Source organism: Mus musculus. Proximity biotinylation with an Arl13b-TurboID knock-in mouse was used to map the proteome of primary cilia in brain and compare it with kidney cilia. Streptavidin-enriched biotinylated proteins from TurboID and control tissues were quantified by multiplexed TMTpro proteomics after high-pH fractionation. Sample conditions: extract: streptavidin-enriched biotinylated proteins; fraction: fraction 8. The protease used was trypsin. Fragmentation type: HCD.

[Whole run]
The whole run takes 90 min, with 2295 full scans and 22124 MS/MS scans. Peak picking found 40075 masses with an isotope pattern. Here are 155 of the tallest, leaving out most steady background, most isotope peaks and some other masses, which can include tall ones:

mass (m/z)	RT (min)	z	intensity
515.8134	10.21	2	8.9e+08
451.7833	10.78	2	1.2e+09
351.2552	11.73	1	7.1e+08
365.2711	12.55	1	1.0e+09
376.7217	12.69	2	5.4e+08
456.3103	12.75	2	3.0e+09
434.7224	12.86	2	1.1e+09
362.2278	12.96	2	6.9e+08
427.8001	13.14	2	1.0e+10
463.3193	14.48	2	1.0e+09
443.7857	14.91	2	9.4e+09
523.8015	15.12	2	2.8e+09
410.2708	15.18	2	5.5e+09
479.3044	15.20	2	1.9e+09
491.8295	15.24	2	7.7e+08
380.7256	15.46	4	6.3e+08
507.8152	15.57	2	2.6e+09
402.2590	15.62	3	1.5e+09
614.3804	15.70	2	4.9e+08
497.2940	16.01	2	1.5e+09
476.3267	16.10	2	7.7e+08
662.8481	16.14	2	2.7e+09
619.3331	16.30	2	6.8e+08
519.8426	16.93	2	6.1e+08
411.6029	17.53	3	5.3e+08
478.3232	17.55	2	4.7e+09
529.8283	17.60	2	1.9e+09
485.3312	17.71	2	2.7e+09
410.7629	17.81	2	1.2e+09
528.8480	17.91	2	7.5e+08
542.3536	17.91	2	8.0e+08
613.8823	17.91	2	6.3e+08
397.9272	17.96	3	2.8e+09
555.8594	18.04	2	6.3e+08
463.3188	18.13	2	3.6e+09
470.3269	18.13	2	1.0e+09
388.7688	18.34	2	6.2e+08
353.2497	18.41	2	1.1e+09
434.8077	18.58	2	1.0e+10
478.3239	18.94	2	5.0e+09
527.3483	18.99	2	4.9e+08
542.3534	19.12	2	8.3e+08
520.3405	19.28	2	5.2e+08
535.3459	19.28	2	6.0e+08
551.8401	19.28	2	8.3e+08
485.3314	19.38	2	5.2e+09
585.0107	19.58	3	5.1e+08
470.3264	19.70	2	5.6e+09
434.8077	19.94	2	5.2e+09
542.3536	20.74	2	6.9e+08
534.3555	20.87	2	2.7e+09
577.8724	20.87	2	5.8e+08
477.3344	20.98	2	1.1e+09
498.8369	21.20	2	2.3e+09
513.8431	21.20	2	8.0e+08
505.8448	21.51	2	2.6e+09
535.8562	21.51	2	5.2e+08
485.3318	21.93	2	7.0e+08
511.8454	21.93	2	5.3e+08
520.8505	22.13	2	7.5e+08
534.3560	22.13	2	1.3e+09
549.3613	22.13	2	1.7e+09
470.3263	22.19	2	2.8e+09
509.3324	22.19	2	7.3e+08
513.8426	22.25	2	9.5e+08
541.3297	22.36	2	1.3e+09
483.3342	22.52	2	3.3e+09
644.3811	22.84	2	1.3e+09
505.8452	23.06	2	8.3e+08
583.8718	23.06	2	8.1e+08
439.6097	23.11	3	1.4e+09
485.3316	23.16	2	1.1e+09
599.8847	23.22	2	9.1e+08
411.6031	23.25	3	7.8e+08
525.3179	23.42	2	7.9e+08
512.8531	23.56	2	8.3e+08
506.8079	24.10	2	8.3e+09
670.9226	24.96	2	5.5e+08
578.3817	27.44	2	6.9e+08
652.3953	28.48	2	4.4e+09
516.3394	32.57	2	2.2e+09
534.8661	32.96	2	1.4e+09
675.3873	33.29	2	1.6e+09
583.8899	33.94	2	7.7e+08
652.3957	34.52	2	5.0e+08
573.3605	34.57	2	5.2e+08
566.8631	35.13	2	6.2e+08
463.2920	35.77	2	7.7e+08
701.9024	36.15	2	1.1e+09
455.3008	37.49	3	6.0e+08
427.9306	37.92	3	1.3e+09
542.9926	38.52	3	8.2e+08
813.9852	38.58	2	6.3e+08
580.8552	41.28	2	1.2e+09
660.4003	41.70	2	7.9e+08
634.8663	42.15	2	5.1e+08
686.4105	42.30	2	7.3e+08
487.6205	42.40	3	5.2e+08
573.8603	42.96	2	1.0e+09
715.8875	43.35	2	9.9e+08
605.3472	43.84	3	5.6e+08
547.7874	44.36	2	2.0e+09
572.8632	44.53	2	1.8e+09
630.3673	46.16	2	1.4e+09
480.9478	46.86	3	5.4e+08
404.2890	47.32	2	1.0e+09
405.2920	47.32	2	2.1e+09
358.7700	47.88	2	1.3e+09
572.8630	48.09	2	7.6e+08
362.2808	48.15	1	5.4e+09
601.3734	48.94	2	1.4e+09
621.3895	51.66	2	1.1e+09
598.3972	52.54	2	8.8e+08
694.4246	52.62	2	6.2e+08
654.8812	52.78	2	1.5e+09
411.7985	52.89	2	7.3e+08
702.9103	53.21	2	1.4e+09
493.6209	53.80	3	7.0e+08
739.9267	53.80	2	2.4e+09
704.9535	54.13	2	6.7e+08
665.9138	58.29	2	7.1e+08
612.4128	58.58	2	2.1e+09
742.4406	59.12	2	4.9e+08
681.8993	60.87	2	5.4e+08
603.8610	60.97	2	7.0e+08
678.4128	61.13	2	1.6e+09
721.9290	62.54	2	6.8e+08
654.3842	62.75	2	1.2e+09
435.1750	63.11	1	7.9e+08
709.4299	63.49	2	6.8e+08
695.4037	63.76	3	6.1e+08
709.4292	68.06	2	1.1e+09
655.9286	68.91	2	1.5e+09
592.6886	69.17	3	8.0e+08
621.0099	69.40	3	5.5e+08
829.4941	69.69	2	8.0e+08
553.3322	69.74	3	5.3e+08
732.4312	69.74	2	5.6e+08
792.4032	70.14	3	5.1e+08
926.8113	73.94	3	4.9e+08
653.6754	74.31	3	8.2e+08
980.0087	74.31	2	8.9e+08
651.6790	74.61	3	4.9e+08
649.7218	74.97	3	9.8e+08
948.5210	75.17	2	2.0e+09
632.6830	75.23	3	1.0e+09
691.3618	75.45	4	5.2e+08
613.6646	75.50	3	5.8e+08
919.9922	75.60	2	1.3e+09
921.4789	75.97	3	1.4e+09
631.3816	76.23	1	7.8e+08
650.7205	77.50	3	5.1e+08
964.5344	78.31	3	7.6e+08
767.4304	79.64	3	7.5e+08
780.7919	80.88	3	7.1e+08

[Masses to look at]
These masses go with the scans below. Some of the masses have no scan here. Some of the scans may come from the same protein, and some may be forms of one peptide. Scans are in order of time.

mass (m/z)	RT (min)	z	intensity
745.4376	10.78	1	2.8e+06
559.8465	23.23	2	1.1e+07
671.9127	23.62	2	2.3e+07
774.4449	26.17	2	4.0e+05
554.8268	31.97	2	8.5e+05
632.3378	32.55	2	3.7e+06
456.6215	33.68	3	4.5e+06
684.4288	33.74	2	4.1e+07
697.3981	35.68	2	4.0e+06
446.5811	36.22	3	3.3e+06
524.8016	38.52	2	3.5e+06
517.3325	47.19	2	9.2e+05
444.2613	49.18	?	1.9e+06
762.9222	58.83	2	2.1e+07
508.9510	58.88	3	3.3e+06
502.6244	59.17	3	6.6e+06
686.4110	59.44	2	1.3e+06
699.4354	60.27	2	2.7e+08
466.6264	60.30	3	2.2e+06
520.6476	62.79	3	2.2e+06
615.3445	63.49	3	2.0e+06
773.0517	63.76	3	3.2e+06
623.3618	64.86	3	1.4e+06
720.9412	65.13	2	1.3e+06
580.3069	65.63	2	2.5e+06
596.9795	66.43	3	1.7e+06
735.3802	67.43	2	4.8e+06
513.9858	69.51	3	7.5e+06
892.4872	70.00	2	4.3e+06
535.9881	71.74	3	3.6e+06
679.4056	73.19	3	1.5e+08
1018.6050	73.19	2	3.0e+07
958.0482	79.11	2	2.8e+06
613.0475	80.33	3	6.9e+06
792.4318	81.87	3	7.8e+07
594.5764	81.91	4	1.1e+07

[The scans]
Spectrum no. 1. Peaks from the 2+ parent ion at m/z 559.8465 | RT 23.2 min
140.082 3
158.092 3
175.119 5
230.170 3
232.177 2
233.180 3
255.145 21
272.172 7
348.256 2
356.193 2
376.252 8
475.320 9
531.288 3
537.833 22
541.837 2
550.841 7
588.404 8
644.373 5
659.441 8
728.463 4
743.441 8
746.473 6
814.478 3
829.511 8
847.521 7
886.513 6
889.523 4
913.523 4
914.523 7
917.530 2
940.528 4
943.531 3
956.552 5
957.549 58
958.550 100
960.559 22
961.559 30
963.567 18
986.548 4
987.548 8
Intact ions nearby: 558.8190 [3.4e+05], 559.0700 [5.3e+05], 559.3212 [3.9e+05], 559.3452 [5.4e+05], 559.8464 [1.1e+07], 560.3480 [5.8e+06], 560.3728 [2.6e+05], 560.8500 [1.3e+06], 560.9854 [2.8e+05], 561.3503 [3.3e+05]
Candidates, best first:
* (tmtpro)-AVLASTPR (confidence 0.99)
Source protein: MMS19 nucleotide excision repair protein homolog (Mms19, Q9D071)
Peak identities: 175.119 = y1, 272.172 = y2, 531.288 = y5, 644.373 = y6, 743.441 = y7, 376.252 = b1, 475.320 = b2, 588.404 = b3, 659.441 = b4, 746.473 = b5, 847.521 = b6, 158.092 = y1-NH3, 255.145 = y2-NH3, 356.193 = y3-NH3, 728.463 = b5-H2O, 829.511 = b6-H2O, 348.256 = a1, 550.841 = precursor-H2O^2

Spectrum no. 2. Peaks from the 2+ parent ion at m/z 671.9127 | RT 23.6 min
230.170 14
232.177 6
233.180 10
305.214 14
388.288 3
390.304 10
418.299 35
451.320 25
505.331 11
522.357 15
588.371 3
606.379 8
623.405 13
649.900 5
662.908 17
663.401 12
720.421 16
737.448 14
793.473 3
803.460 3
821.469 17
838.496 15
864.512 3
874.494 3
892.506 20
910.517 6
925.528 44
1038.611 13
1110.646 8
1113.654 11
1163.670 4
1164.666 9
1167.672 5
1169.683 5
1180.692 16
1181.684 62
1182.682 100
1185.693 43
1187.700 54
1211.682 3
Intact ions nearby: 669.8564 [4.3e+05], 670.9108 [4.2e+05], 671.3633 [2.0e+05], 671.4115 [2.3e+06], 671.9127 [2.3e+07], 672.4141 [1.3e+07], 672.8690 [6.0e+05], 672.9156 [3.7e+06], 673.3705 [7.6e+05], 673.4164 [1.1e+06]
Candidates, best first:
* (tmtpro)-LSTNTAK(tmtpro) (confidence 0.99)
Source protein: Glucose-6-phosphate isomerase (Gpi, P06745)
Peak identities: 451.320 = y1, 522.357 = y2, 623.405 = y3, 737.448 = y4, 838.496 = y5, 925.528 = y6, 418.299 = b1, 505.331 = b2, 606.379 = b3, 720.421 = b4, 821.469 = b5, 892.506 = b6, 588.371 = b3-H2O, 803.460 = b5-H2O, 874.494 = b6-H2O, 390.304 = a1, 793.473 = a5, 864.512 = a6, 662.908 = precursor-H2O^2, 663.401 = precursor-NH3^2, 305.214 = intact tag

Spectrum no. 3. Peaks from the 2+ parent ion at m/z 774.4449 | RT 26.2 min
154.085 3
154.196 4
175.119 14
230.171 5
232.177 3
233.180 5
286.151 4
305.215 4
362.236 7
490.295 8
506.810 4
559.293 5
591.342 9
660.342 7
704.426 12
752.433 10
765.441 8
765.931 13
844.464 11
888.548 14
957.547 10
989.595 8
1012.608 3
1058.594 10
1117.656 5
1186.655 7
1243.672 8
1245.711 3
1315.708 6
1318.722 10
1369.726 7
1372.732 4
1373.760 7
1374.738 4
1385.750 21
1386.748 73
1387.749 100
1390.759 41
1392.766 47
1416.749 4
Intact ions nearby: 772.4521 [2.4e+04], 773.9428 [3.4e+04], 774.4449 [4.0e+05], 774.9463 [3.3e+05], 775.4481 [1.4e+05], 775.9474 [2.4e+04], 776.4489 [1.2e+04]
Candidates, best first:
* (tmtpro)-GQTLALTQQQR (confidence 0.99)
Source protein: Calcium-transporting ATPase type 2C member 1 (Atp2c1, Q80XR2)
Peak identities: 175.119 = y1, 559.293 = y4, 660.342 = y5, 844.464 = y7, 957.547 = y8, 1058.594 = y9, 1186.655 = y10, 362.236 = b1, 490.295 = b2, 591.342 = b3, 704.426 = b4, 888.548 = b6, 989.595 = b7, 1117.656 = b8, 1245.711 = b9, 1373.760 = b10, 286.151 = y2-NH3, 765.441 = precursor-H2O^2, 765.931 = precursor-NH3^2, 305.215 = intact tag

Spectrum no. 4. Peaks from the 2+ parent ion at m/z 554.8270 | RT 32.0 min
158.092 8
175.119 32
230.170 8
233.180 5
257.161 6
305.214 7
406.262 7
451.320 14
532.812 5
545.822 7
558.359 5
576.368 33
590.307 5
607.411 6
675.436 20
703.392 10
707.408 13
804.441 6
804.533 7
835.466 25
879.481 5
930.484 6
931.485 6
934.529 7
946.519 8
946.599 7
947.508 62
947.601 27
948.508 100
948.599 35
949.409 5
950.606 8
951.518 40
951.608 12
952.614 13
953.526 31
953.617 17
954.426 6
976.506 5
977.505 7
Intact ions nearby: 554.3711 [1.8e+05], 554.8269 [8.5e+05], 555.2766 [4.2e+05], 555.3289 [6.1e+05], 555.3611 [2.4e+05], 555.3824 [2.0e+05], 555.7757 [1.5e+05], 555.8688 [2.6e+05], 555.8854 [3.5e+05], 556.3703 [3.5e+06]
Candidates, best first:
* (tmtpro)-TLGMQVR (confidence 0.99)
Source protein: Monoacylglycerol lipase ABHD6 (Abhd6, Q8R2Y0)
Peak identities: 175.119 = y1, 590.307 = y5, 703.392 = y6, 406.262 = b1, 576.368 = b3, 707.408 = b4, 835.466 = b5, 934.529 = b6, 158.092 = y1-NH3, 257.161 = y2-NH3, 558.359 = b3-H2O, 545.822 = precursor-H2O^2, 305.214 = intact tag

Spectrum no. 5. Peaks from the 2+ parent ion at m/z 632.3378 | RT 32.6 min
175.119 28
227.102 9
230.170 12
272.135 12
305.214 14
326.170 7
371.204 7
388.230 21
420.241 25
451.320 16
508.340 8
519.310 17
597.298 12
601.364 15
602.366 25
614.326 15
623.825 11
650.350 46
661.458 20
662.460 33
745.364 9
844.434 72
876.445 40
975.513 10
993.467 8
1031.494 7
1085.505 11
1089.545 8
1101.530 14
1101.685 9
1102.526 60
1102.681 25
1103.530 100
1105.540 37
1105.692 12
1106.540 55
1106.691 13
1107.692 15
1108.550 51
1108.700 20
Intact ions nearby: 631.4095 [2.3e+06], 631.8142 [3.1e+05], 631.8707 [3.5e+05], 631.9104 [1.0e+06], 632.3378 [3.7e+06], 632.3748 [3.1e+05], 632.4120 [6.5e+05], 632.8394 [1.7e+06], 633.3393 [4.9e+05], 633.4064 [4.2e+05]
Candidates, best first:
* (tmtpro)-DVMPEVNR (confidence 0.99)
Source protein: Glucose-6-phosphate isomerase (Gpi, P06745)
Peak identities: 175.119 = y1, 388.230 = y3, 614.326 = y5, 745.364 = y6, 844.434 = y7, 420.241 = b1, 519.310 = b2, 650.350 = b3, 876.445 = b5, 975.513 = b6, 272.135 = y2-NH3, 371.204 = y3-NH3, 597.298 = y5-NH3, 623.825 = precursor-NH3^2, 326.170 = int(PEV), 305.214 = intact tag

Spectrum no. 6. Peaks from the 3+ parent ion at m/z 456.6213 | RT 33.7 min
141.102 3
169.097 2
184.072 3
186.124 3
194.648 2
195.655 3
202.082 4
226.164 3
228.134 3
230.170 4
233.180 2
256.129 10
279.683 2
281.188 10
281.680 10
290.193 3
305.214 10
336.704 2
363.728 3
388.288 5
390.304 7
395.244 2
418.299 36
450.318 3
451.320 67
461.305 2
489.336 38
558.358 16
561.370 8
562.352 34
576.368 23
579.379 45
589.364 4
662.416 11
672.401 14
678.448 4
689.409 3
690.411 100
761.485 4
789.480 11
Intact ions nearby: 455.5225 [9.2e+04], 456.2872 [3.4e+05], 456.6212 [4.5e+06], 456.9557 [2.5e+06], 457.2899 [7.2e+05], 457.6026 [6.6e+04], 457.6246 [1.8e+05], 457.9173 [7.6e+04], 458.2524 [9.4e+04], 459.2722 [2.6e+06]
Candidates, best first:
* (tmtpro)-IASNVQK(tmtpro) (confidence 0.99)
Source protein: Myc box-dependent-interacting protein 1 (Bin1, O08539)
Peak identities: 451.320 = y1, 226.164 = y1^2, 579.379 = y2, 290.193 = y2^2, 678.448 = y3, 418.299 = b1, 489.336 = b2, 576.368 = b3, 690.411 = b4, 789.480 = b5, 561.370 = y2-H2O, 562.352 = y2-NH3, 281.680 = y2-NH3^2, 558.358 = b3-H2O, 672.401 = b4-H2O, 390.304 = a1, 662.416 = a4, 761.485 = a5, 184.072 = int(SN-H2O), 202.082 = int(SN), 228.134 = int(VQ), 305.214 = intact tag

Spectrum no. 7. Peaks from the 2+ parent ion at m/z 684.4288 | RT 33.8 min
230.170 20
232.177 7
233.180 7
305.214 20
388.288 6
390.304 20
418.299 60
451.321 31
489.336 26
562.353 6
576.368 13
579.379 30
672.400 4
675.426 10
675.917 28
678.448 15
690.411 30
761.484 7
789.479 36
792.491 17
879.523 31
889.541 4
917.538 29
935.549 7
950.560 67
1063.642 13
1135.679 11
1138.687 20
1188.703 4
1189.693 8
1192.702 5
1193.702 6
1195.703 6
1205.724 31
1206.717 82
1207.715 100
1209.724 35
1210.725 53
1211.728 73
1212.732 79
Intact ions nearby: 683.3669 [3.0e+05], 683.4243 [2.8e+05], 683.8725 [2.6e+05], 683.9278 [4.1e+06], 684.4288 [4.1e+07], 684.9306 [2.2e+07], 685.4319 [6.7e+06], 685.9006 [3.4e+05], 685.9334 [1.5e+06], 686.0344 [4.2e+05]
The same neutral mass as scan 6, in a different charge state and at about the same time. Recurring here: that scan's b1, b2, b3, b4, b5, y1, y2 and y3.
Candidates, best first:
* (tmtpro)-IASNVQK(tmtpro) (confidence 0.99)
Source protein: Myc box-dependent-interacting protein 1 (Bin1, O08539)
Peak identities: 451.321 = y1, 579.379 = y2, 678.448 = y3, 792.491 = y4, 879.523 = y5, 950.560 = y6, 418.299 = b1, 489.336 = b2, 576.368 = b3, 690.411 = b4, 789.479 = b5, 917.538 = b6, 562.353 = y2-NH3, 672.400 = b4-H2O, 390.304 = a1, 761.484 = a5, 889.541 = a6, 675.426 = precursor-H2O^2, 675.917 = precursor-NH3^2, 305.214 = intact tag

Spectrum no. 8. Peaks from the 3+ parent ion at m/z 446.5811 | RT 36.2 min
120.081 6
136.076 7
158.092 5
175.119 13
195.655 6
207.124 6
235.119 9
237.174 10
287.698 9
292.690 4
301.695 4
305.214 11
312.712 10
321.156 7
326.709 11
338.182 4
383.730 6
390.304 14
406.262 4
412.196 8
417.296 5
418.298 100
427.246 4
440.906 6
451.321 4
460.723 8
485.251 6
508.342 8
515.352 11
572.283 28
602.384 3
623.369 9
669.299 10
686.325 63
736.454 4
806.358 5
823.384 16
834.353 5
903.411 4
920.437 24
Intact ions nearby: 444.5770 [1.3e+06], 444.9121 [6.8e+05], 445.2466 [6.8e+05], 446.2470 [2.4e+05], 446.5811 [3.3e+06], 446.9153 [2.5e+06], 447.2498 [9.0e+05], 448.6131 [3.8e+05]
Candidates, best first:
* (tmtpro)-IPHNSFYR (confidence 0.99)
Source protein: Monoacylglycerol lipase ABHD6 (Abhd6, Q8R2Y0)
Peak identities: 175.119 = y1, 338.182 = y2, 485.251 = y3, 572.283 = y4, 686.325 = y5, 823.384 = y6, 412.196 = y6^2, 920.437 = y7, 460.723 = y7^2, 418.298 = b1, 515.352 = b2, 326.709 = b3^2, 383.730 = b4^2, 427.246 = b5^2, 158.092 = y1-NH3, 321.156 = y2-NH3, 669.299 = y5-NH3, 806.358 = y6-NH3, 903.411 = y7-NH3, 390.304 = a1, 440.906 = precursor-NH3^3, 207.124 = int(PH-CO), 235.119 = int(PH), 120.081 = imm. F, 136.076 = imm. Y, 305.214 = intact tag

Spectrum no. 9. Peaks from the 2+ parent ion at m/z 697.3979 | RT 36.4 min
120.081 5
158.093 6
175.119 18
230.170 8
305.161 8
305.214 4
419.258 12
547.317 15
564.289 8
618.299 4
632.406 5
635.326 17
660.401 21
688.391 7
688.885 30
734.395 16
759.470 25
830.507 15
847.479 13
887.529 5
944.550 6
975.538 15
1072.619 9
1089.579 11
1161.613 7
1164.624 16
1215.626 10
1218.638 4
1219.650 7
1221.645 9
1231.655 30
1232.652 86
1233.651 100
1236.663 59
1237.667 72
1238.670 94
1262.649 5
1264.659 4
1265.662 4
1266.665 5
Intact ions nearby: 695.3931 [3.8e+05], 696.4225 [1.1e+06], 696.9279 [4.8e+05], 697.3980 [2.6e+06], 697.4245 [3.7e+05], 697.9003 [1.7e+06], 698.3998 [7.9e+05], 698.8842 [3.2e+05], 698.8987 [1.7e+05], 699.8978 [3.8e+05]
Candidates, best first:
* (tmtpro)-NQLVAGGQFR (confidence 0.99)
Source protein: Synaptophysin (Syp, Q62277)
Peak identities: 175.119 = y1, 564.289 = y5, 635.326 = y6, 734.395 = y7, 847.479 = y8, 975.538 = y9, 419.258 = b1, 547.317 = b2, 660.401 = b3, 759.470 = b4, 830.507 = b5, 887.529 = b6, 944.550 = b7, 158.093 = y1-NH3, 305.161 = y2-NH3, 618.299 = y6-NH3, 632.406 = a3, 688.391 = precursor-H2O^2, 688.885 = precursor-NH3^2, 120.081 = imm. F, 305.214 = intact tag

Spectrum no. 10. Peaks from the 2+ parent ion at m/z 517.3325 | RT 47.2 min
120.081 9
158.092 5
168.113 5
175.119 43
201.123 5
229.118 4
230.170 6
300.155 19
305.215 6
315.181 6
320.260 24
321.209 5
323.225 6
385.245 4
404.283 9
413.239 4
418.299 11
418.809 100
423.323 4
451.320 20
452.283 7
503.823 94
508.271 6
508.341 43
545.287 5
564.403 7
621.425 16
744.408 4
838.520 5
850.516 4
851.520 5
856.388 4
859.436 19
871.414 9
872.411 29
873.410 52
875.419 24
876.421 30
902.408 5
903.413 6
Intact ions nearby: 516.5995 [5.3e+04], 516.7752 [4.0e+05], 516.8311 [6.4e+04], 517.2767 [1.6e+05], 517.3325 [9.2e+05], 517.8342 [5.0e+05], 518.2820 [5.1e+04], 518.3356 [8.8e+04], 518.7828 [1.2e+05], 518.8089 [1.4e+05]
Candidates, best first:
* (ac)-ASVLGIK(tmtpro) (confidence 0.90)
Source protein: Transmembrane 9 superfamily member (Tm9sf4, Q6IR25)
Peak identities: 451.320 = y1, 564.403 = y2, 621.425 = y3, 300.155 = b3, 413.239 = b4, 385.245 = a4, 305.215 = intact tag

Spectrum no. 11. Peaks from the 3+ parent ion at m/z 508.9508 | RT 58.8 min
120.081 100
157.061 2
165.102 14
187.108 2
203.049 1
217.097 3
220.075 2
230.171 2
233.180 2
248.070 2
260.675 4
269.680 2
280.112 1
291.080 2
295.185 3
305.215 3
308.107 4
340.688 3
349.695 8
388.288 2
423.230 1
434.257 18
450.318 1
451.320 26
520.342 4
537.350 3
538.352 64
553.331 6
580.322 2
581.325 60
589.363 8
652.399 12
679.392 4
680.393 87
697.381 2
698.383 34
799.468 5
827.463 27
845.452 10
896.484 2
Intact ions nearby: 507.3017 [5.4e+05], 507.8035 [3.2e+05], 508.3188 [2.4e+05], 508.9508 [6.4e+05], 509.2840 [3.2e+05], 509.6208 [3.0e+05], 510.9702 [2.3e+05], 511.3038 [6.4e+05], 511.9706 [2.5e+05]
Candidates, best first:
* (tmtpro)-EFVFC(cam)SK(tmtpro) (confidence 0.99)
Source protein: Large ribosomal subunit protein bL35m (Mrpl35, Q9CQL6)
Peak identities: 451.320 = y1, 538.352 = y2, 269.680 = y2^2, 698.383 = y3, 349.695 = y3^2, 845.452 = y4, 423.230 = y4^2, 434.257 = b1, 581.325 = b2, 680.393 = b3, 827.463 = b4, 520.342 = y2-H2O, 260.675 = y2-H2O^2, 340.688 = y3-H2O^2, 553.331 = a2, 652.399 = a3, 799.468 = a4, 220.075 = int(C(cam)S-CO), 248.070 = int(C(cam)S), 280.112 = int(FC(cam)-CO), 308.107 = int(FC(cam)), 120.081 = imm. F, 305.215 = intact tag

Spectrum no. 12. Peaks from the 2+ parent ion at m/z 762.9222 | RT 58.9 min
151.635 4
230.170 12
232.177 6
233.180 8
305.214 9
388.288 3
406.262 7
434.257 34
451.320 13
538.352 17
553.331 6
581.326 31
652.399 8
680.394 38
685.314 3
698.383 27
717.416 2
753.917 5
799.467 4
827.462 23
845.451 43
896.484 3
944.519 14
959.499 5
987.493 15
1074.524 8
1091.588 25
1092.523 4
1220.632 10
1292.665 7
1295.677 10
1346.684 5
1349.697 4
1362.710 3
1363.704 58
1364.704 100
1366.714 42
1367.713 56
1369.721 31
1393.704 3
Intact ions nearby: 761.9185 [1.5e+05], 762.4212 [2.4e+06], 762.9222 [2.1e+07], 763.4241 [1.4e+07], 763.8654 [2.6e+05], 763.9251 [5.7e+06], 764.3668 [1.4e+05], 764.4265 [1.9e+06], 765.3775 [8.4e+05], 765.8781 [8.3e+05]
Same neutral mass as scan 11, at another charge and at about the same time. Shared peaks include that scan's b1, b2, b3, b4, y1, y2, y3 and y4.
Candidates, best first:
* (tmtpro)-EFVFC(cam)SK(tmtpro) (confidence 0.99)
Source protein: Large ribosomal subunit protein bL35m (Mrpl35, Q9CQL6)
Peak identities: 451.320 = y1, 538.352 = y2, 698.383 = y3, 845.451 = y4, 944.519 = y5, 1091.588 = y6, 434.257 = b1, 581.326 = b2, 680.394 = b3, 827.462 = b4, 987.493 = b5, 1074.524 = b6, 406.262 = a1, 553.331 = a2, 652.399 = a3, 799.467 = a4, 959.499 = a5, 753.917 = precursor-H2O^2, 305.214 = intact tag

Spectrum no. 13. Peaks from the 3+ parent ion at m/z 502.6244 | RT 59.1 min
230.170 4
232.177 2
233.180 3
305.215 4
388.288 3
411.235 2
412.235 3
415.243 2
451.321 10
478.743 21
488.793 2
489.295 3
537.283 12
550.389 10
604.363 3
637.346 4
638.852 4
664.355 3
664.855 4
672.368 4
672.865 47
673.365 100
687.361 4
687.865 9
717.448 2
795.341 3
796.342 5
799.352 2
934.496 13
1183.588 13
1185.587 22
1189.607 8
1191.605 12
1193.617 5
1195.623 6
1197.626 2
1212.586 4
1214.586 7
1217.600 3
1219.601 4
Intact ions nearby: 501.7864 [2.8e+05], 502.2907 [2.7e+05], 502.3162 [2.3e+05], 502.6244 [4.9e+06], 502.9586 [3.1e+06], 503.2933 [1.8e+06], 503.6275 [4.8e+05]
Candidates, best first: no peptide assigned

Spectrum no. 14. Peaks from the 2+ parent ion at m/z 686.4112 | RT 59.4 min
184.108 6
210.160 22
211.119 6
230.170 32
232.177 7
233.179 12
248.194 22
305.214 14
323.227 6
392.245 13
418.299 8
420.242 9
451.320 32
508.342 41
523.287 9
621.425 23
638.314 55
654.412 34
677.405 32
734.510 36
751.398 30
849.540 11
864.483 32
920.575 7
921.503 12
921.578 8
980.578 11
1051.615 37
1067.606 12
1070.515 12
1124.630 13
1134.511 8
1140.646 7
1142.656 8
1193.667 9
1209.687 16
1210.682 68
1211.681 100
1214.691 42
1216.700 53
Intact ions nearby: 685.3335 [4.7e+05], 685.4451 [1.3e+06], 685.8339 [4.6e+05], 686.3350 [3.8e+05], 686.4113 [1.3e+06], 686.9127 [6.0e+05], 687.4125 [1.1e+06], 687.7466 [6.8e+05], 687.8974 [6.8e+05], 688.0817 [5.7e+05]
Candidates, best first:
* (tmtpro)-SMDLLGK(tmtpro) (confidence 0.99)
Source protein: Calcium-transporting ATPase type 2C member 1 (Atp2c1, Q80XR2)
Peak identities: 451.320 = y1, 508.342 = y2, 621.425 = y3, 734.510 = y4, 849.540 = y5, 980.578 = y6, 392.245 = b1, 523.287 = b2, 638.314 = b3, 751.398 = b4, 864.483 = b5, 921.503 = b6, 677.405 = precursor-H2O^2, 305.214 = intact tag

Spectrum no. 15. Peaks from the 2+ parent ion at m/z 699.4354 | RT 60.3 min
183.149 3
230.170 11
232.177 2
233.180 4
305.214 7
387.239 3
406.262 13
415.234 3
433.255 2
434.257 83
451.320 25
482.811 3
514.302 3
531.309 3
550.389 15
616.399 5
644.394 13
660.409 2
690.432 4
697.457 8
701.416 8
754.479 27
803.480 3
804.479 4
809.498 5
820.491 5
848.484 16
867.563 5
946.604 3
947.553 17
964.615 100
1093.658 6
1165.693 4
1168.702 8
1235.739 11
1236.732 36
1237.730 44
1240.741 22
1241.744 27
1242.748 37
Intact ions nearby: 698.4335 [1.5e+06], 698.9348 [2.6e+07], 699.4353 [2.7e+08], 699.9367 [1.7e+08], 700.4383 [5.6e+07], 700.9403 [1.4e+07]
Candidates, best first:
* (tmtpro)-EPLGFVK(tmtpro) (confidence 0.99)
Source protein: Synaptophysin (Syp, Q62277)
Peak identities: 451.320 = y1, 550.389 = y2, 697.457 = y3, 754.479 = y4, 867.563 = y5, 964.615 = y6, 482.811 = y6^2, 434.257 = b1, 531.309 = b2, 644.394 = b3, 701.416 = b4, 848.484 = b5, 947.553 = b6, 406.262 = a1, 616.399 = a3, 820.491 = a5, 690.432 = precursor-H2O^2, 415.234 = int(PLGF), 514.302 = int(PLGFV), 305.214 = intact tag

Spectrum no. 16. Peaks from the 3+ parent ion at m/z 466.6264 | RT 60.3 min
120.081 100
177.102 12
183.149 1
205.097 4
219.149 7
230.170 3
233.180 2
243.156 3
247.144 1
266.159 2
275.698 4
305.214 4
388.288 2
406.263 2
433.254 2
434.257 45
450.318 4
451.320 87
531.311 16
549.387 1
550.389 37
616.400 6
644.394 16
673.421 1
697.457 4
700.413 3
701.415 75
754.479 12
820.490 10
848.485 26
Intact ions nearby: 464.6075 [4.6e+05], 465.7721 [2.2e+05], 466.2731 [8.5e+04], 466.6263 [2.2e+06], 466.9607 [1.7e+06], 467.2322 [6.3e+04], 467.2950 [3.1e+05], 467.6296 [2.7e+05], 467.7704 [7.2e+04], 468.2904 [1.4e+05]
Same neutral mass as scan 15, in a different charge state and at about the same time. The peaks in common include that scan's b2, b3, b4, b5, y1, y2, y3 and y4.
Candidates, best first:
* (tmtpro)-EPLGFVK(tmtpro) (confidence 0.99)
Source protein: Synaptophysin (Syp, Q62277)
Peak identities: 451.320 = y1, 550.389 = y2, 275.698 = y2^2, 697.457 = y3, 754.479 = y4, 434.257 = b1, 531.311 = b2, 644.394 = b3, 701.415 = b4, 848.485 = b5, 406.263 = a1, 616.400 = a3, 673.421 = a4, 820.490 = a5, 177.102 = int(GF-CO), 205.097 = int(GF), 219.149 = int(FV-CO), 247.144 = int(FV), 120.081 = imm. F, 305.214 = intact tag

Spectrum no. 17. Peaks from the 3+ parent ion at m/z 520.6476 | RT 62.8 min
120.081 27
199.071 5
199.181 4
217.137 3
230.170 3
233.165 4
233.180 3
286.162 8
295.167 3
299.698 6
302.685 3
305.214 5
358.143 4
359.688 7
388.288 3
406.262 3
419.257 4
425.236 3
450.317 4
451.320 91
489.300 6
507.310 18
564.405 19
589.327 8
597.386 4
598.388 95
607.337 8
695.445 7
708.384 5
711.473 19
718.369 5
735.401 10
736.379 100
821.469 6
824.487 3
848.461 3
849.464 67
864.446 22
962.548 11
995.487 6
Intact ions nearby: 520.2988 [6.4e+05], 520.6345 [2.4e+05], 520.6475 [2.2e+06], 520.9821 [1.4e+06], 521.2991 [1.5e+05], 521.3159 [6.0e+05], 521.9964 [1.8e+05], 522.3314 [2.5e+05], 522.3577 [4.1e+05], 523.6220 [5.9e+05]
Candidates, best first:
* (tmtpro)-NTSELLFK(tmtpro) (confidence 0.99)
Source protein: Oxidoreductase NAD-binding domain-containing protein 1 (Oxnad1, Q8VE38)
Peak identities: 451.320 = y1, 598.388 = y2, 299.698 = y2^2, 711.473 = y3, 419.257 = b1, 607.337 = b3, 736.379 = b4, 849.464 = b5, 962.548 = b6, 589.327 = b3-H2O, 718.369 = b4-H2O, 708.384 = a4, 821.469 = a5, 120.081 = imm. F, 305.214 = intact tag

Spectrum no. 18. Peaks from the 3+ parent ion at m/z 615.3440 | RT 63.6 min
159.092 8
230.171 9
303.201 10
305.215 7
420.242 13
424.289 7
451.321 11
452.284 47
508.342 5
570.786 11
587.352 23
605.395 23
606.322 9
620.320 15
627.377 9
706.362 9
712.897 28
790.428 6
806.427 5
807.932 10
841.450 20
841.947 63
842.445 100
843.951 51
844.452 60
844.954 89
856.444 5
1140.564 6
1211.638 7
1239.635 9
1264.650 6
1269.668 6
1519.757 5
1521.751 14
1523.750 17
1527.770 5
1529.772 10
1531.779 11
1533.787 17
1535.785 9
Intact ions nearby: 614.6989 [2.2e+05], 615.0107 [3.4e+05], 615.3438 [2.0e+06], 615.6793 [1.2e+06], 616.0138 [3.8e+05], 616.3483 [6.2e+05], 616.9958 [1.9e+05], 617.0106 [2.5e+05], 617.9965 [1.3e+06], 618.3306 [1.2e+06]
Candidates, best first: no reliable match

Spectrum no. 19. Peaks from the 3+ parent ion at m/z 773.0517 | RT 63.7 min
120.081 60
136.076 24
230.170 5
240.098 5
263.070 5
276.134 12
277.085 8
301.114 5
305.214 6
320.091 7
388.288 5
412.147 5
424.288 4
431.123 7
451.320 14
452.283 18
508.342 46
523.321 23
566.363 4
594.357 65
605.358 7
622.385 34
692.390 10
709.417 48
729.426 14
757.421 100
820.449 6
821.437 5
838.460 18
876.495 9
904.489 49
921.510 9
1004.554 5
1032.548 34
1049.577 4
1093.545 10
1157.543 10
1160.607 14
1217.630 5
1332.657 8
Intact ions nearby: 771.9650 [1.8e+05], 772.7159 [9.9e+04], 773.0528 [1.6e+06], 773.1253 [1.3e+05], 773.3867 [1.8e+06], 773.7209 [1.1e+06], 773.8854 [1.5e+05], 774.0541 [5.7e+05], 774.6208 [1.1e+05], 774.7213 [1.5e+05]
Candidates, best first:
* (tmtpro)-FAAYFQQGDM(ox)ESNGK(tmtpro) (confidence 0.99)
Source protein: Glucose-6-phosphate isomerase (Gpi, P06745)
Peak identities: 451.320 = y1, 508.342 = y2, 622.385 = y3, 709.417 = y4, 838.460 = y5, 1157.543 = y8, 452.283 = b1, 523.321 = b2, 594.357 = b3, 757.421 = b4, 904.489 = b5, 1032.548 = b6, 1160.607 = b7, 1217.630 = b8, 1332.657 = b9, 605.358 = y3-NH3, 692.390 = y4-NH3, 820.449 = y5-H2O, 821.437 = y5-NH3, 1093.545 = y8-CH4SO, 424.288 = a1, 566.363 = a3, 729.426 = a4, 876.495 = a5, 1004.554 = a6, 263.070 = int(DM(ox)), 276.134 = int(FQ), 277.085 = int(M(ox)E), 301.114 = int(QGD), 320.091 = int(GDM(ox)), 120.081 = imm. F, 136.076 = imm. Y, 305.214 = intact tag

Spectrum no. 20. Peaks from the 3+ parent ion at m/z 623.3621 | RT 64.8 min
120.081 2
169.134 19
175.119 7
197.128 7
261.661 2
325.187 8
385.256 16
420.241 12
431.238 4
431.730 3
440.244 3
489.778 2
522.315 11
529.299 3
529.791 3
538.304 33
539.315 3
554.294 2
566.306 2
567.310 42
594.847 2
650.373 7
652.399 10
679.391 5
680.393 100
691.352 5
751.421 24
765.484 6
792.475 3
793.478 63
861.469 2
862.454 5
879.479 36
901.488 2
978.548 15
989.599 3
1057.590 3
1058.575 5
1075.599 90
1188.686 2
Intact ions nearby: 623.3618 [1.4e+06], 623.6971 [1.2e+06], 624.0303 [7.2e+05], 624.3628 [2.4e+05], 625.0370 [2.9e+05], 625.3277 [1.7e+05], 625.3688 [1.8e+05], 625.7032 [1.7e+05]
Candidates, best first:
* (tmtpro)-DFLIPVQTQHPIR (confidence 0.99)
Source protein: Glucose-6-phosphate isomerase (Gpi, P06745)
Peak identities: 175.119 = y1, 385.256 = y3, 522.315 = y4, 261.661 = y4^2, 650.373 = y5, 751.421 = y6, 879.479 = y7, 440.244 = y7^2, 978.548 = y8, 489.778 = y8^2, 1075.599 = y9, 538.304 = y9^2, 1188.686 = y10, 594.847 = y10^2, 420.241 = b1, 567.310 = b2, 680.393 = b3, 793.478 = b4, 989.599 = b6, 861.469 = y7-H2O, 862.454 = y7-NH3, 431.238 = y7-H2O^2, 431.730 = y7-NH3^2, 1057.590 = y9-H2O, 1058.575 = y9-NH3, 529.299 = y9-H2O^2, 529.791 = y9-NH3^2, 539.315 = a2, 652.399 = a3, 765.484 = a4, 169.134 = int(PV-CO), 197.128 = int(PV), 325.187 = int(PVQ), 554.294 = int(PVQTQ), 691.352 = int(PVQTQH), 120.081 = imm. F

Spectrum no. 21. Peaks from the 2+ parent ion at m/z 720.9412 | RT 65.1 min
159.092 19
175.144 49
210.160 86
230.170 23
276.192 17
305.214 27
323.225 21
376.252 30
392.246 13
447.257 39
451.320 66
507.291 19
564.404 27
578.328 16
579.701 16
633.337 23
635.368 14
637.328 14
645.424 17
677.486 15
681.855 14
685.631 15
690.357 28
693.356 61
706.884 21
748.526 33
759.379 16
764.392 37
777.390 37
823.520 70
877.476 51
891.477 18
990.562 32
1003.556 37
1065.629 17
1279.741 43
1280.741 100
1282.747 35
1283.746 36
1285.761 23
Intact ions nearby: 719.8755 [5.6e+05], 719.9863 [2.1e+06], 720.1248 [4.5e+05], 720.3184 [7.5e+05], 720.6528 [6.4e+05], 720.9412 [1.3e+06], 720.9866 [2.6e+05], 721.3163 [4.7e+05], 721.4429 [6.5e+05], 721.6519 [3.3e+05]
Candidates, best first:
* (tmtpro)-AMADALLK(tmtpro) (confidence 0.99)
Source protein: Serine hydroxymethyltransferase, mitochondrial (Shmt2, Q9CZN7)
Peak identities: 451.320 = y1, 564.404 = y2, 677.486 = y3, 748.526 = y4, 1065.629 = y7, 376.252 = b1, 507.291 = b2, 578.328 = b3, 693.356 = b4, 764.392 = b5, 877.476 = b6, 990.562 = b7, 305.214 = intact tag

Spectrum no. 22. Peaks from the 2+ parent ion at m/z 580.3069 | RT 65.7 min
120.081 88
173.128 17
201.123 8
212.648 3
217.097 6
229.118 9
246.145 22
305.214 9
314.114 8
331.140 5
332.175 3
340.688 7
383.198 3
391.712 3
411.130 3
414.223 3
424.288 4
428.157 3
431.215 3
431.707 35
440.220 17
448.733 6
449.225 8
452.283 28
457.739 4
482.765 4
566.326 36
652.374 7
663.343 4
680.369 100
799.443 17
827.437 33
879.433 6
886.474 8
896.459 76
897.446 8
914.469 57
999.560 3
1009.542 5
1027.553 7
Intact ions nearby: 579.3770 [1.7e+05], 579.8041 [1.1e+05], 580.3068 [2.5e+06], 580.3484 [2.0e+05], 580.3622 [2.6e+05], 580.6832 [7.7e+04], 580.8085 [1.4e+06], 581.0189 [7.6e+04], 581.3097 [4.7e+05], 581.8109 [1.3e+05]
Candidates, best first:
* (tmtpro)-FNNFSLN (confidence 0.99)
Source protein: Glucose-6-phosphate isomerase (Gpi, P06745)
Peak identities: 246.145 = y2, 452.283 = b1, 566.326 = b2, 680.369 = b3, 827.437 = b4, 914.469 = b5, 1027.553 = b6, 229.118 = y2-NH3, 663.343 = b3-NH3, 896.459 = b5-H2O, 897.446 = b5-NH3, 1009.542 = b6-H2O, 424.288 = a1, 652.374 = a3, 799.443 = a4, 886.474 = a5, 999.560 = a6, 173.128 = int(SL-CO), 201.123 = int(SL), 120.081 = imm. F, 305.214 = intact tag

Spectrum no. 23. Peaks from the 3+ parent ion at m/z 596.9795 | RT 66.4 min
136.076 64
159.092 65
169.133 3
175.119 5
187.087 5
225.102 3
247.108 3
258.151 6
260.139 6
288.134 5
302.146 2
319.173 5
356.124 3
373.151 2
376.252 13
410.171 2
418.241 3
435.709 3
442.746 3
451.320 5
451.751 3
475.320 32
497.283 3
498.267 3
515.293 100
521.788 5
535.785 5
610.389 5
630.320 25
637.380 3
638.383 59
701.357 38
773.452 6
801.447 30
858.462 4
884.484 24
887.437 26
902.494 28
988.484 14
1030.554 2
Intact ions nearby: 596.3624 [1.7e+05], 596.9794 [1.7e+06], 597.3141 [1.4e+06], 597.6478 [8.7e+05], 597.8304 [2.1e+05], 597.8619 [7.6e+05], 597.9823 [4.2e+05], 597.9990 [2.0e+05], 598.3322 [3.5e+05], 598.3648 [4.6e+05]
Candidates, best first:
* (tmtpro)-AVYYTWADPVGSR (confidence 0.99)
Source protein: Intermembrane lipid transfer protein VPS13A (Vps13a, Q5H8C4)
Peak identities: 175.119 = y1, 319.173 = y3, 418.241 = y4, 515.293 = y5, 258.151 = y5^2, 630.320 = y6, 701.357 = y7, 887.437 = y8, 988.484 = y9, 376.252 = b1, 475.320 = b2, 638.383 = b3, 801.447 = b4, 902.494 = b5, 302.146 = y3-NH3, 497.283 = y5-H2O, 498.267 = y5-NH3, 435.709 = y8-NH3^2, 884.484 = b5-H2O, 610.389 = a3, 773.452 = a4, 260.139 = int(TW-CO), 288.134 = int(TW), 373.151 = int(WAD), 136.076 = imm. Y, 159.092 = imm. W

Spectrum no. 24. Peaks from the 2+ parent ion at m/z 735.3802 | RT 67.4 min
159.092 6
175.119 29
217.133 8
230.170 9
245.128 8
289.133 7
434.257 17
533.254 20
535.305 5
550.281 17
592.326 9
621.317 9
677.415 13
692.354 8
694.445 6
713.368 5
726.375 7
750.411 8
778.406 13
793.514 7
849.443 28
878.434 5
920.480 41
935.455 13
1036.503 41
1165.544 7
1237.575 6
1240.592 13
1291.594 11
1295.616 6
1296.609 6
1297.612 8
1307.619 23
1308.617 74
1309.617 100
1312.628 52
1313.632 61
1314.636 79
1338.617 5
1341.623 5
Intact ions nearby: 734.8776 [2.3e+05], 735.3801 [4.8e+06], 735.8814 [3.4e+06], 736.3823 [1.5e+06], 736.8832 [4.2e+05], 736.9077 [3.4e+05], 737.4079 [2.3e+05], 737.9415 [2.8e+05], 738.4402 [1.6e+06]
Candidates, best first:
* (tmtpro)-ETGWAAPFMR (confidence 0.99)
Source protein: Synaptophysin (Syp, Q62277)
Peak identities: 175.119 = y1, 550.281 = y4, 621.317 = y5, 692.354 = y6, 878.434 = y7, 935.455 = y8, 1036.503 = y9, 434.257 = b1, 535.305 = b2, 592.326 = b3, 778.406 = b4, 849.443 = b5, 920.480 = b6, 289.133 = y2-NH3, 533.254 = y4-NH3, 750.411 = a4, 726.375 = precursor-H2O^2, 159.092 = imm. W

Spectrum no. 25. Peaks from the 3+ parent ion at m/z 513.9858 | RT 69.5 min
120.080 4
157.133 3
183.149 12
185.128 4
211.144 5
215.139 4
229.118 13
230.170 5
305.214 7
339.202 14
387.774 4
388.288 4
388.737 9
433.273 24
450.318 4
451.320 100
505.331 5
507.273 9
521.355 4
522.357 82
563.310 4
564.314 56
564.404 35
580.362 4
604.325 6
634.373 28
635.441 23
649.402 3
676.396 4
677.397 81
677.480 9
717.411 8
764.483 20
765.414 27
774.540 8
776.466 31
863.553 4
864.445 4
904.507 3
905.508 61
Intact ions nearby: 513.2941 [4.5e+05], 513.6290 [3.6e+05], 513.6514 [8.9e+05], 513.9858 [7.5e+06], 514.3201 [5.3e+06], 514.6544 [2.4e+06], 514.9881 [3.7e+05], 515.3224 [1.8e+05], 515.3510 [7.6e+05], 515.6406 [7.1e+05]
Candidates, best first:
* (tmtpro)-QMLVELAK(tmtpro) (confidence 0.99)
Source protein: Glucose-6-phosphate isomerase (Gpi, P06745)
Peak identities: 451.320 = y1, 522.357 = y2, 635.441 = y3, 764.483 = y4, 863.553 = y5, 433.273 = b1, 564.314 = b2, 677.397 = b3, 776.466 = b4, 905.508 = b5, 505.331 = y2-NH3, 649.402 = a3, 157.133 = int(LA-CO), 185.128 = int(LA), 229.118 = int(VE), 305.214 = intact tag

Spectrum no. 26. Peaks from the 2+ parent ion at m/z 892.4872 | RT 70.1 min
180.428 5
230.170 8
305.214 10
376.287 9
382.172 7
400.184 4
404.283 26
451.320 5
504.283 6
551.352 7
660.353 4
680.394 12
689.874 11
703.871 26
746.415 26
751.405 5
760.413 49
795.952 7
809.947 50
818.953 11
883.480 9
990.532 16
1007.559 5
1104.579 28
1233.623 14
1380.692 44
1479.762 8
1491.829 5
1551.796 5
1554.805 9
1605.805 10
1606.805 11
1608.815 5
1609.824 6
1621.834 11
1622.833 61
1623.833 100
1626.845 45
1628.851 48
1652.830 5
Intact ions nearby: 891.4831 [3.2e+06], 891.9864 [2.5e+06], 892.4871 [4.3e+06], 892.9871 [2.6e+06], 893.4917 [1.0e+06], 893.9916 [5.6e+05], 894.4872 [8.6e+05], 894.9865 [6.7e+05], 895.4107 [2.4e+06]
Candidates, best first:
* (tmtpro)-VFEGNRPTNSIVF (confidence 0.99)
Source protein: Glucose-6-phosphate isomerase (Gpi, P06745)
Peak identities: 1104.579 = y10, 1233.623 = y11, 1380.692 = y12, 404.283 = b1, 551.352 = b2, 680.394 = b3, 1007.559 = b6, 504.283 = b6^2, 660.353 = b9^2, 703.871 = b10^2, 760.413 = b11^2, 809.947 = b12^2, 990.532 = b6-NH3, 751.405 = b11-H2O^2, 376.287 = a1, 883.480 = precursor-H2O^2, 400.184 = int(PTNS), 305.214 = intact tag

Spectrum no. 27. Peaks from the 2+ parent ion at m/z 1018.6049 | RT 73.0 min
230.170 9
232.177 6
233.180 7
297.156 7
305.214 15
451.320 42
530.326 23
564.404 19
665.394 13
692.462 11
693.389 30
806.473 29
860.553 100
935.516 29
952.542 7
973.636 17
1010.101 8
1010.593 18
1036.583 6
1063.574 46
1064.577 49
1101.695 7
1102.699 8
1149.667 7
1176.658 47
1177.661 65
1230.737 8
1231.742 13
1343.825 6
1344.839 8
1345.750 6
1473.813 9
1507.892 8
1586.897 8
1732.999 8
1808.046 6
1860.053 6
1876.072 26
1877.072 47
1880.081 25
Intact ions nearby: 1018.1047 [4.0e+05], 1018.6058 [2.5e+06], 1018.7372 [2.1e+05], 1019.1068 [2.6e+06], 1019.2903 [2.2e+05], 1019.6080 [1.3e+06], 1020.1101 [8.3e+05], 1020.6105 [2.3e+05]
Candidates, best first:
* (tmtpro)-PQYLEQLPAQLK(tmtpro) (confidence 0.99)
Source protein: Glutathione S-transferase Mu 5 (Gstm5, P48774)
Peak identities: 451.320 = y1, 564.404 = y2, 692.462 = y3, 860.553 = y5, 973.636 = y6, 1101.695 = y7, 1230.737 = y8, 1343.825 = y9, 530.326 = b2, 693.389 = b3, 806.473 = b4, 935.516 = b5, 1063.574 = b6, 1176.658 = b7, 665.394 = a3, 1010.101 = precursor-NH3^2, 297.156 = int(PAQ), 305.214 = intact tag, 1064.577 = b6 13C, 1102.699 = y7 13C, 1177.661 = b7 13C, 1344.839 = y9 13C

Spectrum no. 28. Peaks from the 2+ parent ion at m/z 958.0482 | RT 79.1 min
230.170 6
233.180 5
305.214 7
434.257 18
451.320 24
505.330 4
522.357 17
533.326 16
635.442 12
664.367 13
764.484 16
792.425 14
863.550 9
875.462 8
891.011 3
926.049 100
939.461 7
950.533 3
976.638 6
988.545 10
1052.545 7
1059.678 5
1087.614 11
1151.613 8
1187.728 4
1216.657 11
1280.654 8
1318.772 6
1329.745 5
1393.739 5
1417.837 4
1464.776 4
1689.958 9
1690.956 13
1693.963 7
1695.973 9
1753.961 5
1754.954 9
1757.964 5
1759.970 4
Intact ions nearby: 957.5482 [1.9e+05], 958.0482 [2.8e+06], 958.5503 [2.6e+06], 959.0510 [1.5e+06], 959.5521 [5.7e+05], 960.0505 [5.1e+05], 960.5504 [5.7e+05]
Against scan 25, the neutral mass is about 375.15 Da heavier. Shared peaks include that scan's y1, y2, y3, y4 and y5. Shifted by that mass: that scan's b2 to 939.461 (b5 here), b3 to 1052.545 (b6 here), b4 to 1151.613 (b7 here), b5 to 1280.654 (b8 here).
Candidates, best first:
* (tmtpro)-EVMQM(ox)LVELAK(tmtpro) (confidence 0.99)
Source protein: Glucose-6-phosphate isomerase (Gpi, P06745)
Peak identities: 451.320 = y1, 522.357 = y2, 635.442 = y3, 764.484 = y4, 863.550 = y5, 976.638 = y6, 434.257 = b1, 533.326 = b2, 664.367 = b3, 792.425 = b4, 939.461 = b5, 1052.545 = b6, 1151.613 = b7, 1280.654 = b8, 1393.739 = b9, 1464.776 = b10, 1059.678 = y7-CH4SO, 1187.728 = y8-CH4SO, 1318.772 = y9-CH4SO, 1417.837 = y10-CH4SO, 875.462 = b5-CH4SO, 988.545 = b6-CH4SO, 1087.614 = b7-CH4SO, 1216.657 = b8-CH4SO, 1329.745 = b9-CH4SO, 505.330 = a2, 926.049 = precursor-CH4SO^2, 305.214 = intact tag

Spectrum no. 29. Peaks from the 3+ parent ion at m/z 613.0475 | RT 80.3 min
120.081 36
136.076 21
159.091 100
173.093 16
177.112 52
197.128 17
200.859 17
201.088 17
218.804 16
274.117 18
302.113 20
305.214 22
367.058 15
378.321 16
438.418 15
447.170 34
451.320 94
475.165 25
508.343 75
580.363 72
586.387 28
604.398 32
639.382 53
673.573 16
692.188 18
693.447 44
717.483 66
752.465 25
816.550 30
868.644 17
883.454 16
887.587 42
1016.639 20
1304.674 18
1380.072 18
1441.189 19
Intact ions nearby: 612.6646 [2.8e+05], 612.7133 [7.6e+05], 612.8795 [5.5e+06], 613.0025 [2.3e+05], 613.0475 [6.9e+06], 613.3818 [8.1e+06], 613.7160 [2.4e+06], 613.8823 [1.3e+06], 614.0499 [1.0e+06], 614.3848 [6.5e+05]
Candidates, best first: no reliable match

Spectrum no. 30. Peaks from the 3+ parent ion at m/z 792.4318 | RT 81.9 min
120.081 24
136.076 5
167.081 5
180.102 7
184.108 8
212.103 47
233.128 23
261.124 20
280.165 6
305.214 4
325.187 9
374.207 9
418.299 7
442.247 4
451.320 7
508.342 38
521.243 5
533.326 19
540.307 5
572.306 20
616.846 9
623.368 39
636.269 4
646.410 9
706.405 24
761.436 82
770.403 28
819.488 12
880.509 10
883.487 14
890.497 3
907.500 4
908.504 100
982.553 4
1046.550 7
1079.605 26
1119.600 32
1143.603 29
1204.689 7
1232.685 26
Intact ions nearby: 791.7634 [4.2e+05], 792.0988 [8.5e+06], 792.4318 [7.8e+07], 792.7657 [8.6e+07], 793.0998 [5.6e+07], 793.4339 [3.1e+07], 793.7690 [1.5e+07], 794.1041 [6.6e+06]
Candidates, best first:
* (tmtpro)-LDLDFPNLPYLM(ox)DGK(tmtpro) (confidence 0.99)
Source protein: Glutathione S-transferase Mu 5 (Gstm5, P48774)
Peak identities: 451.320 = y1, 508.342 = y2, 623.368 = y3, 770.403 = y4, 883.487 = y5, 442.247 = y5^2, 1046.550 = y6, 1143.603 = y7, 572.306 = y7^2, 418.299 = b1, 533.326 = b2, 646.410 = b3, 761.436 = b4, 908.504 = b5, 1119.600 = b7, 1232.685 = b8, 706.405 = y4-CH4SO, 819.488 = y5-CH4SO, 982.553 = y6-CH4SO, 1079.605 = y7-CH4SO, 540.307 = y7-CH4SO^2, 890.497 = b5-H2O, 880.509 = a5, 1204.689 = a8, 184.108 = int(PN-CO), 212.103 = int(PN), 233.128 = int(PY-CO), 261.124 = int(PY), 325.187 = int(PNL), 374.207 = int(LPY), 521.243 = int(PYLM(ox)), 636.269 = int(PYLM(ox)D), 120.081 = imm. F, 136.076 = imm. Y, 305.214 = intact tag

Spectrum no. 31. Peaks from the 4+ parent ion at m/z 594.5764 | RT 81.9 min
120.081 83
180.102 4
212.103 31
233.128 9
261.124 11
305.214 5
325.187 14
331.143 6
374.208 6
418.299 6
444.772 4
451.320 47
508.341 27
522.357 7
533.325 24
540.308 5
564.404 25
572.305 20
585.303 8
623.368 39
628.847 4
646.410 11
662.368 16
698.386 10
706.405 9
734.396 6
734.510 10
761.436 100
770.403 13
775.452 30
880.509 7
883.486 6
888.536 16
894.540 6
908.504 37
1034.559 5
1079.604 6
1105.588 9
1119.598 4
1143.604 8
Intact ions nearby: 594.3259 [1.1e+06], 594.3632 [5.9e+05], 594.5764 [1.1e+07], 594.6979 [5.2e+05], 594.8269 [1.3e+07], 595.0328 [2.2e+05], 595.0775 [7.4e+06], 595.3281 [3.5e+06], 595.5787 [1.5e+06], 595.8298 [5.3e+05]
The same neutral mass as scan 30, in a different charge state and at about the same time. Shared peaks include that scan's b7, y1, y2, y3, y4, y5, y7 and y7^2.
Candidates, best first:
* (tmtpro)-LDLDFPNLPYLM(ox)DGK(tmtpro) (confidence 0.99)
Source protein: Glutathione S-transferase Mu 5 (Gstm5, P48774)
Peak identities: 451.320 = y1, 508.341 = y2, 623.368 = y3, 770.403 = y4, 883.486 = y5, 1143.604 = y7, 572.305 = y7^2, 628.847 = y8^2, 734.396 = y10^2, 418.299 = b1, 533.325 = b2, 646.410 = b3, 761.436 = b4, 908.504 = b5, 1119.598 = b7, 706.405 = y4-CH4SO, 1079.604 = y7-CH4SO, 540.308 = y7-CH4SO^2, 880.509 = a5, 212.103 = int(PN), 233.128 = int(PY-CO), 261.124 = int(PY), 325.187 = int(PNL), 374.208 = int(LPY), 585.303 = int(PNLPY), 698.386 = int(PNLPYL), 120.081 = imm. F, 305.214 = intact tag

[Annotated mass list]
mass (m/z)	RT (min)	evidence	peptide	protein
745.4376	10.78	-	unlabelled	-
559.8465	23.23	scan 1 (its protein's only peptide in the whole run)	(tmtpro)-AVLASTPR	Mms19 (rests on one peptide)
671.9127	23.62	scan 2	(tmtpro)-LSTNTAK(tmtpro)	Gpi
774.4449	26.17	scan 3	(tmtpro)-GQTLALTQQQR	Atp2c1
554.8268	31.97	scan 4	(tmtpro)-TLGMQVR	Abhd6
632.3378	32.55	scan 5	(tmtpro)-DVMPEVNR	Gpi
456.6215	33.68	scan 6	(tmtpro)-IASNVQK(tmtpro)	Bin1
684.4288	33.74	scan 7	(tmtpro)-IASNVQK(tmtpro)	Bin1
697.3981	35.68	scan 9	(tmtpro)-NQLVAGGQFR	Syp
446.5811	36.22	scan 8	(tmtpro)-IPHNSFYR	Abhd6
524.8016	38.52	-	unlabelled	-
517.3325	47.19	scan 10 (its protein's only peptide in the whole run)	(ac)-ASVLGIK(tmtpro)	Tm9sf4 (rests on one peptide)
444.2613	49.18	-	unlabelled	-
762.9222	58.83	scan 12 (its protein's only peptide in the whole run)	(tmtpro)-EFVFC(cam)SK(tmtpro)	Mrpl35 (rests on one peptide)
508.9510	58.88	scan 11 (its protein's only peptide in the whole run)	(tmtpro)-EFVFC(cam)SK(tmtpro)	Mrpl35 (rests on one peptide)
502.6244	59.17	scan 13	unlabelled	-
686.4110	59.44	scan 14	(tmtpro)-SMDLLGK(tmtpro)	Atp2c1
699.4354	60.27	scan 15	(tmtpro)-EPLGFVK(tmtpro)	Syp
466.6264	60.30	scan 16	(tmtpro)-EPLGFVK(tmtpro)	Syp
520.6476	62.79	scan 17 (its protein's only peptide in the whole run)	(tmtpro)-NTSELLFK(tmtpro)	Oxnad1 (rests on one peptide)
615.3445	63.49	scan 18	unlabelled	-
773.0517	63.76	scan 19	(tmtpro)-FAAYFQQGDM(ox)ESNGK(tmtpro)	Gpi
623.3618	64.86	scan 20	(tmtpro)-DFLIPVQTQHPIR	Gpi
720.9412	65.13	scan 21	(tmtpro)-AMADALLK(tmtpro)	Shmt2
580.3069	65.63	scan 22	(tmtpro)-FNNFSLN	Gpi
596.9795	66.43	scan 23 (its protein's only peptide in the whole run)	(tmtpro)-AVYYTWADPVGSR	Vps13a (rests on one peptide)
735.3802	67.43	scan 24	(tmtpro)-ETGWAAPFMR	Syp
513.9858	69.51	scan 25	(tmtpro)-QMLVELAK(tmtpro)	Gpi
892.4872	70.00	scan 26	(tmtpro)-VFEGNRPTNSIVF	Gpi
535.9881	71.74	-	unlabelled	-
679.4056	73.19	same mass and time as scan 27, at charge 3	(tmtpro)-PQYLEQLPAQLK(tmtpro)	Gstm5
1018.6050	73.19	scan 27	(tmtpro)-PQYLEQLPAQLK(tmtpro)	Gstm5
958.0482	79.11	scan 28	(tmtpro)-EVMQM(ox)LVELAK(tmtpro)	Gpi
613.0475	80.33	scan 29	unlabelled	-
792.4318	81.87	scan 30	(tmtpro)-LDLDFPNLPYLM(ox)DGK(tmtpro)	Gstm5
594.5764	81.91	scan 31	(tmtpro)-LDLDFPNLPYLM(ox)DGK(tmtpro)	Gstm5

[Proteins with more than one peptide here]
- Scans 2, 5, 19, 20, 22, 25, 26 and 28: 8 peptides of Glucose-6-phosphate isomerase (Gpi, P06745). These scans cover residues 37-43, 63-73, 117-124, 246-252, 348-362, 405-417 and 467-479 of its 558 residues.
- Scans 3 and 14: 2 peptides of Calcium-transporting ATPase type 2C member 1 (Atp2c1, Q80XR2). These scans cover residues 260-266 and 496-506 of its 918 residues.
- Scans 4 and 8: 2 peptides of Monoacylglycerol lipase ABHD6 (Abhd6, Q8R2Y0). These scans cover residues 45-51 and 237-244 of its 336 residues.
- Scans 9, 15, 16 and 24: 3 peptides of Synaptophysin (Syp, Q62277). These scans cover residues 11-20, 24-30 and 226-235 of its 314 residues.
- Scans 27, 30 and 31: 2 peptides of Glutathione S-transferase Mu 5 (Gstm5, P48774). These scans cover residues 56-70 and 128-139 of its 224 residues.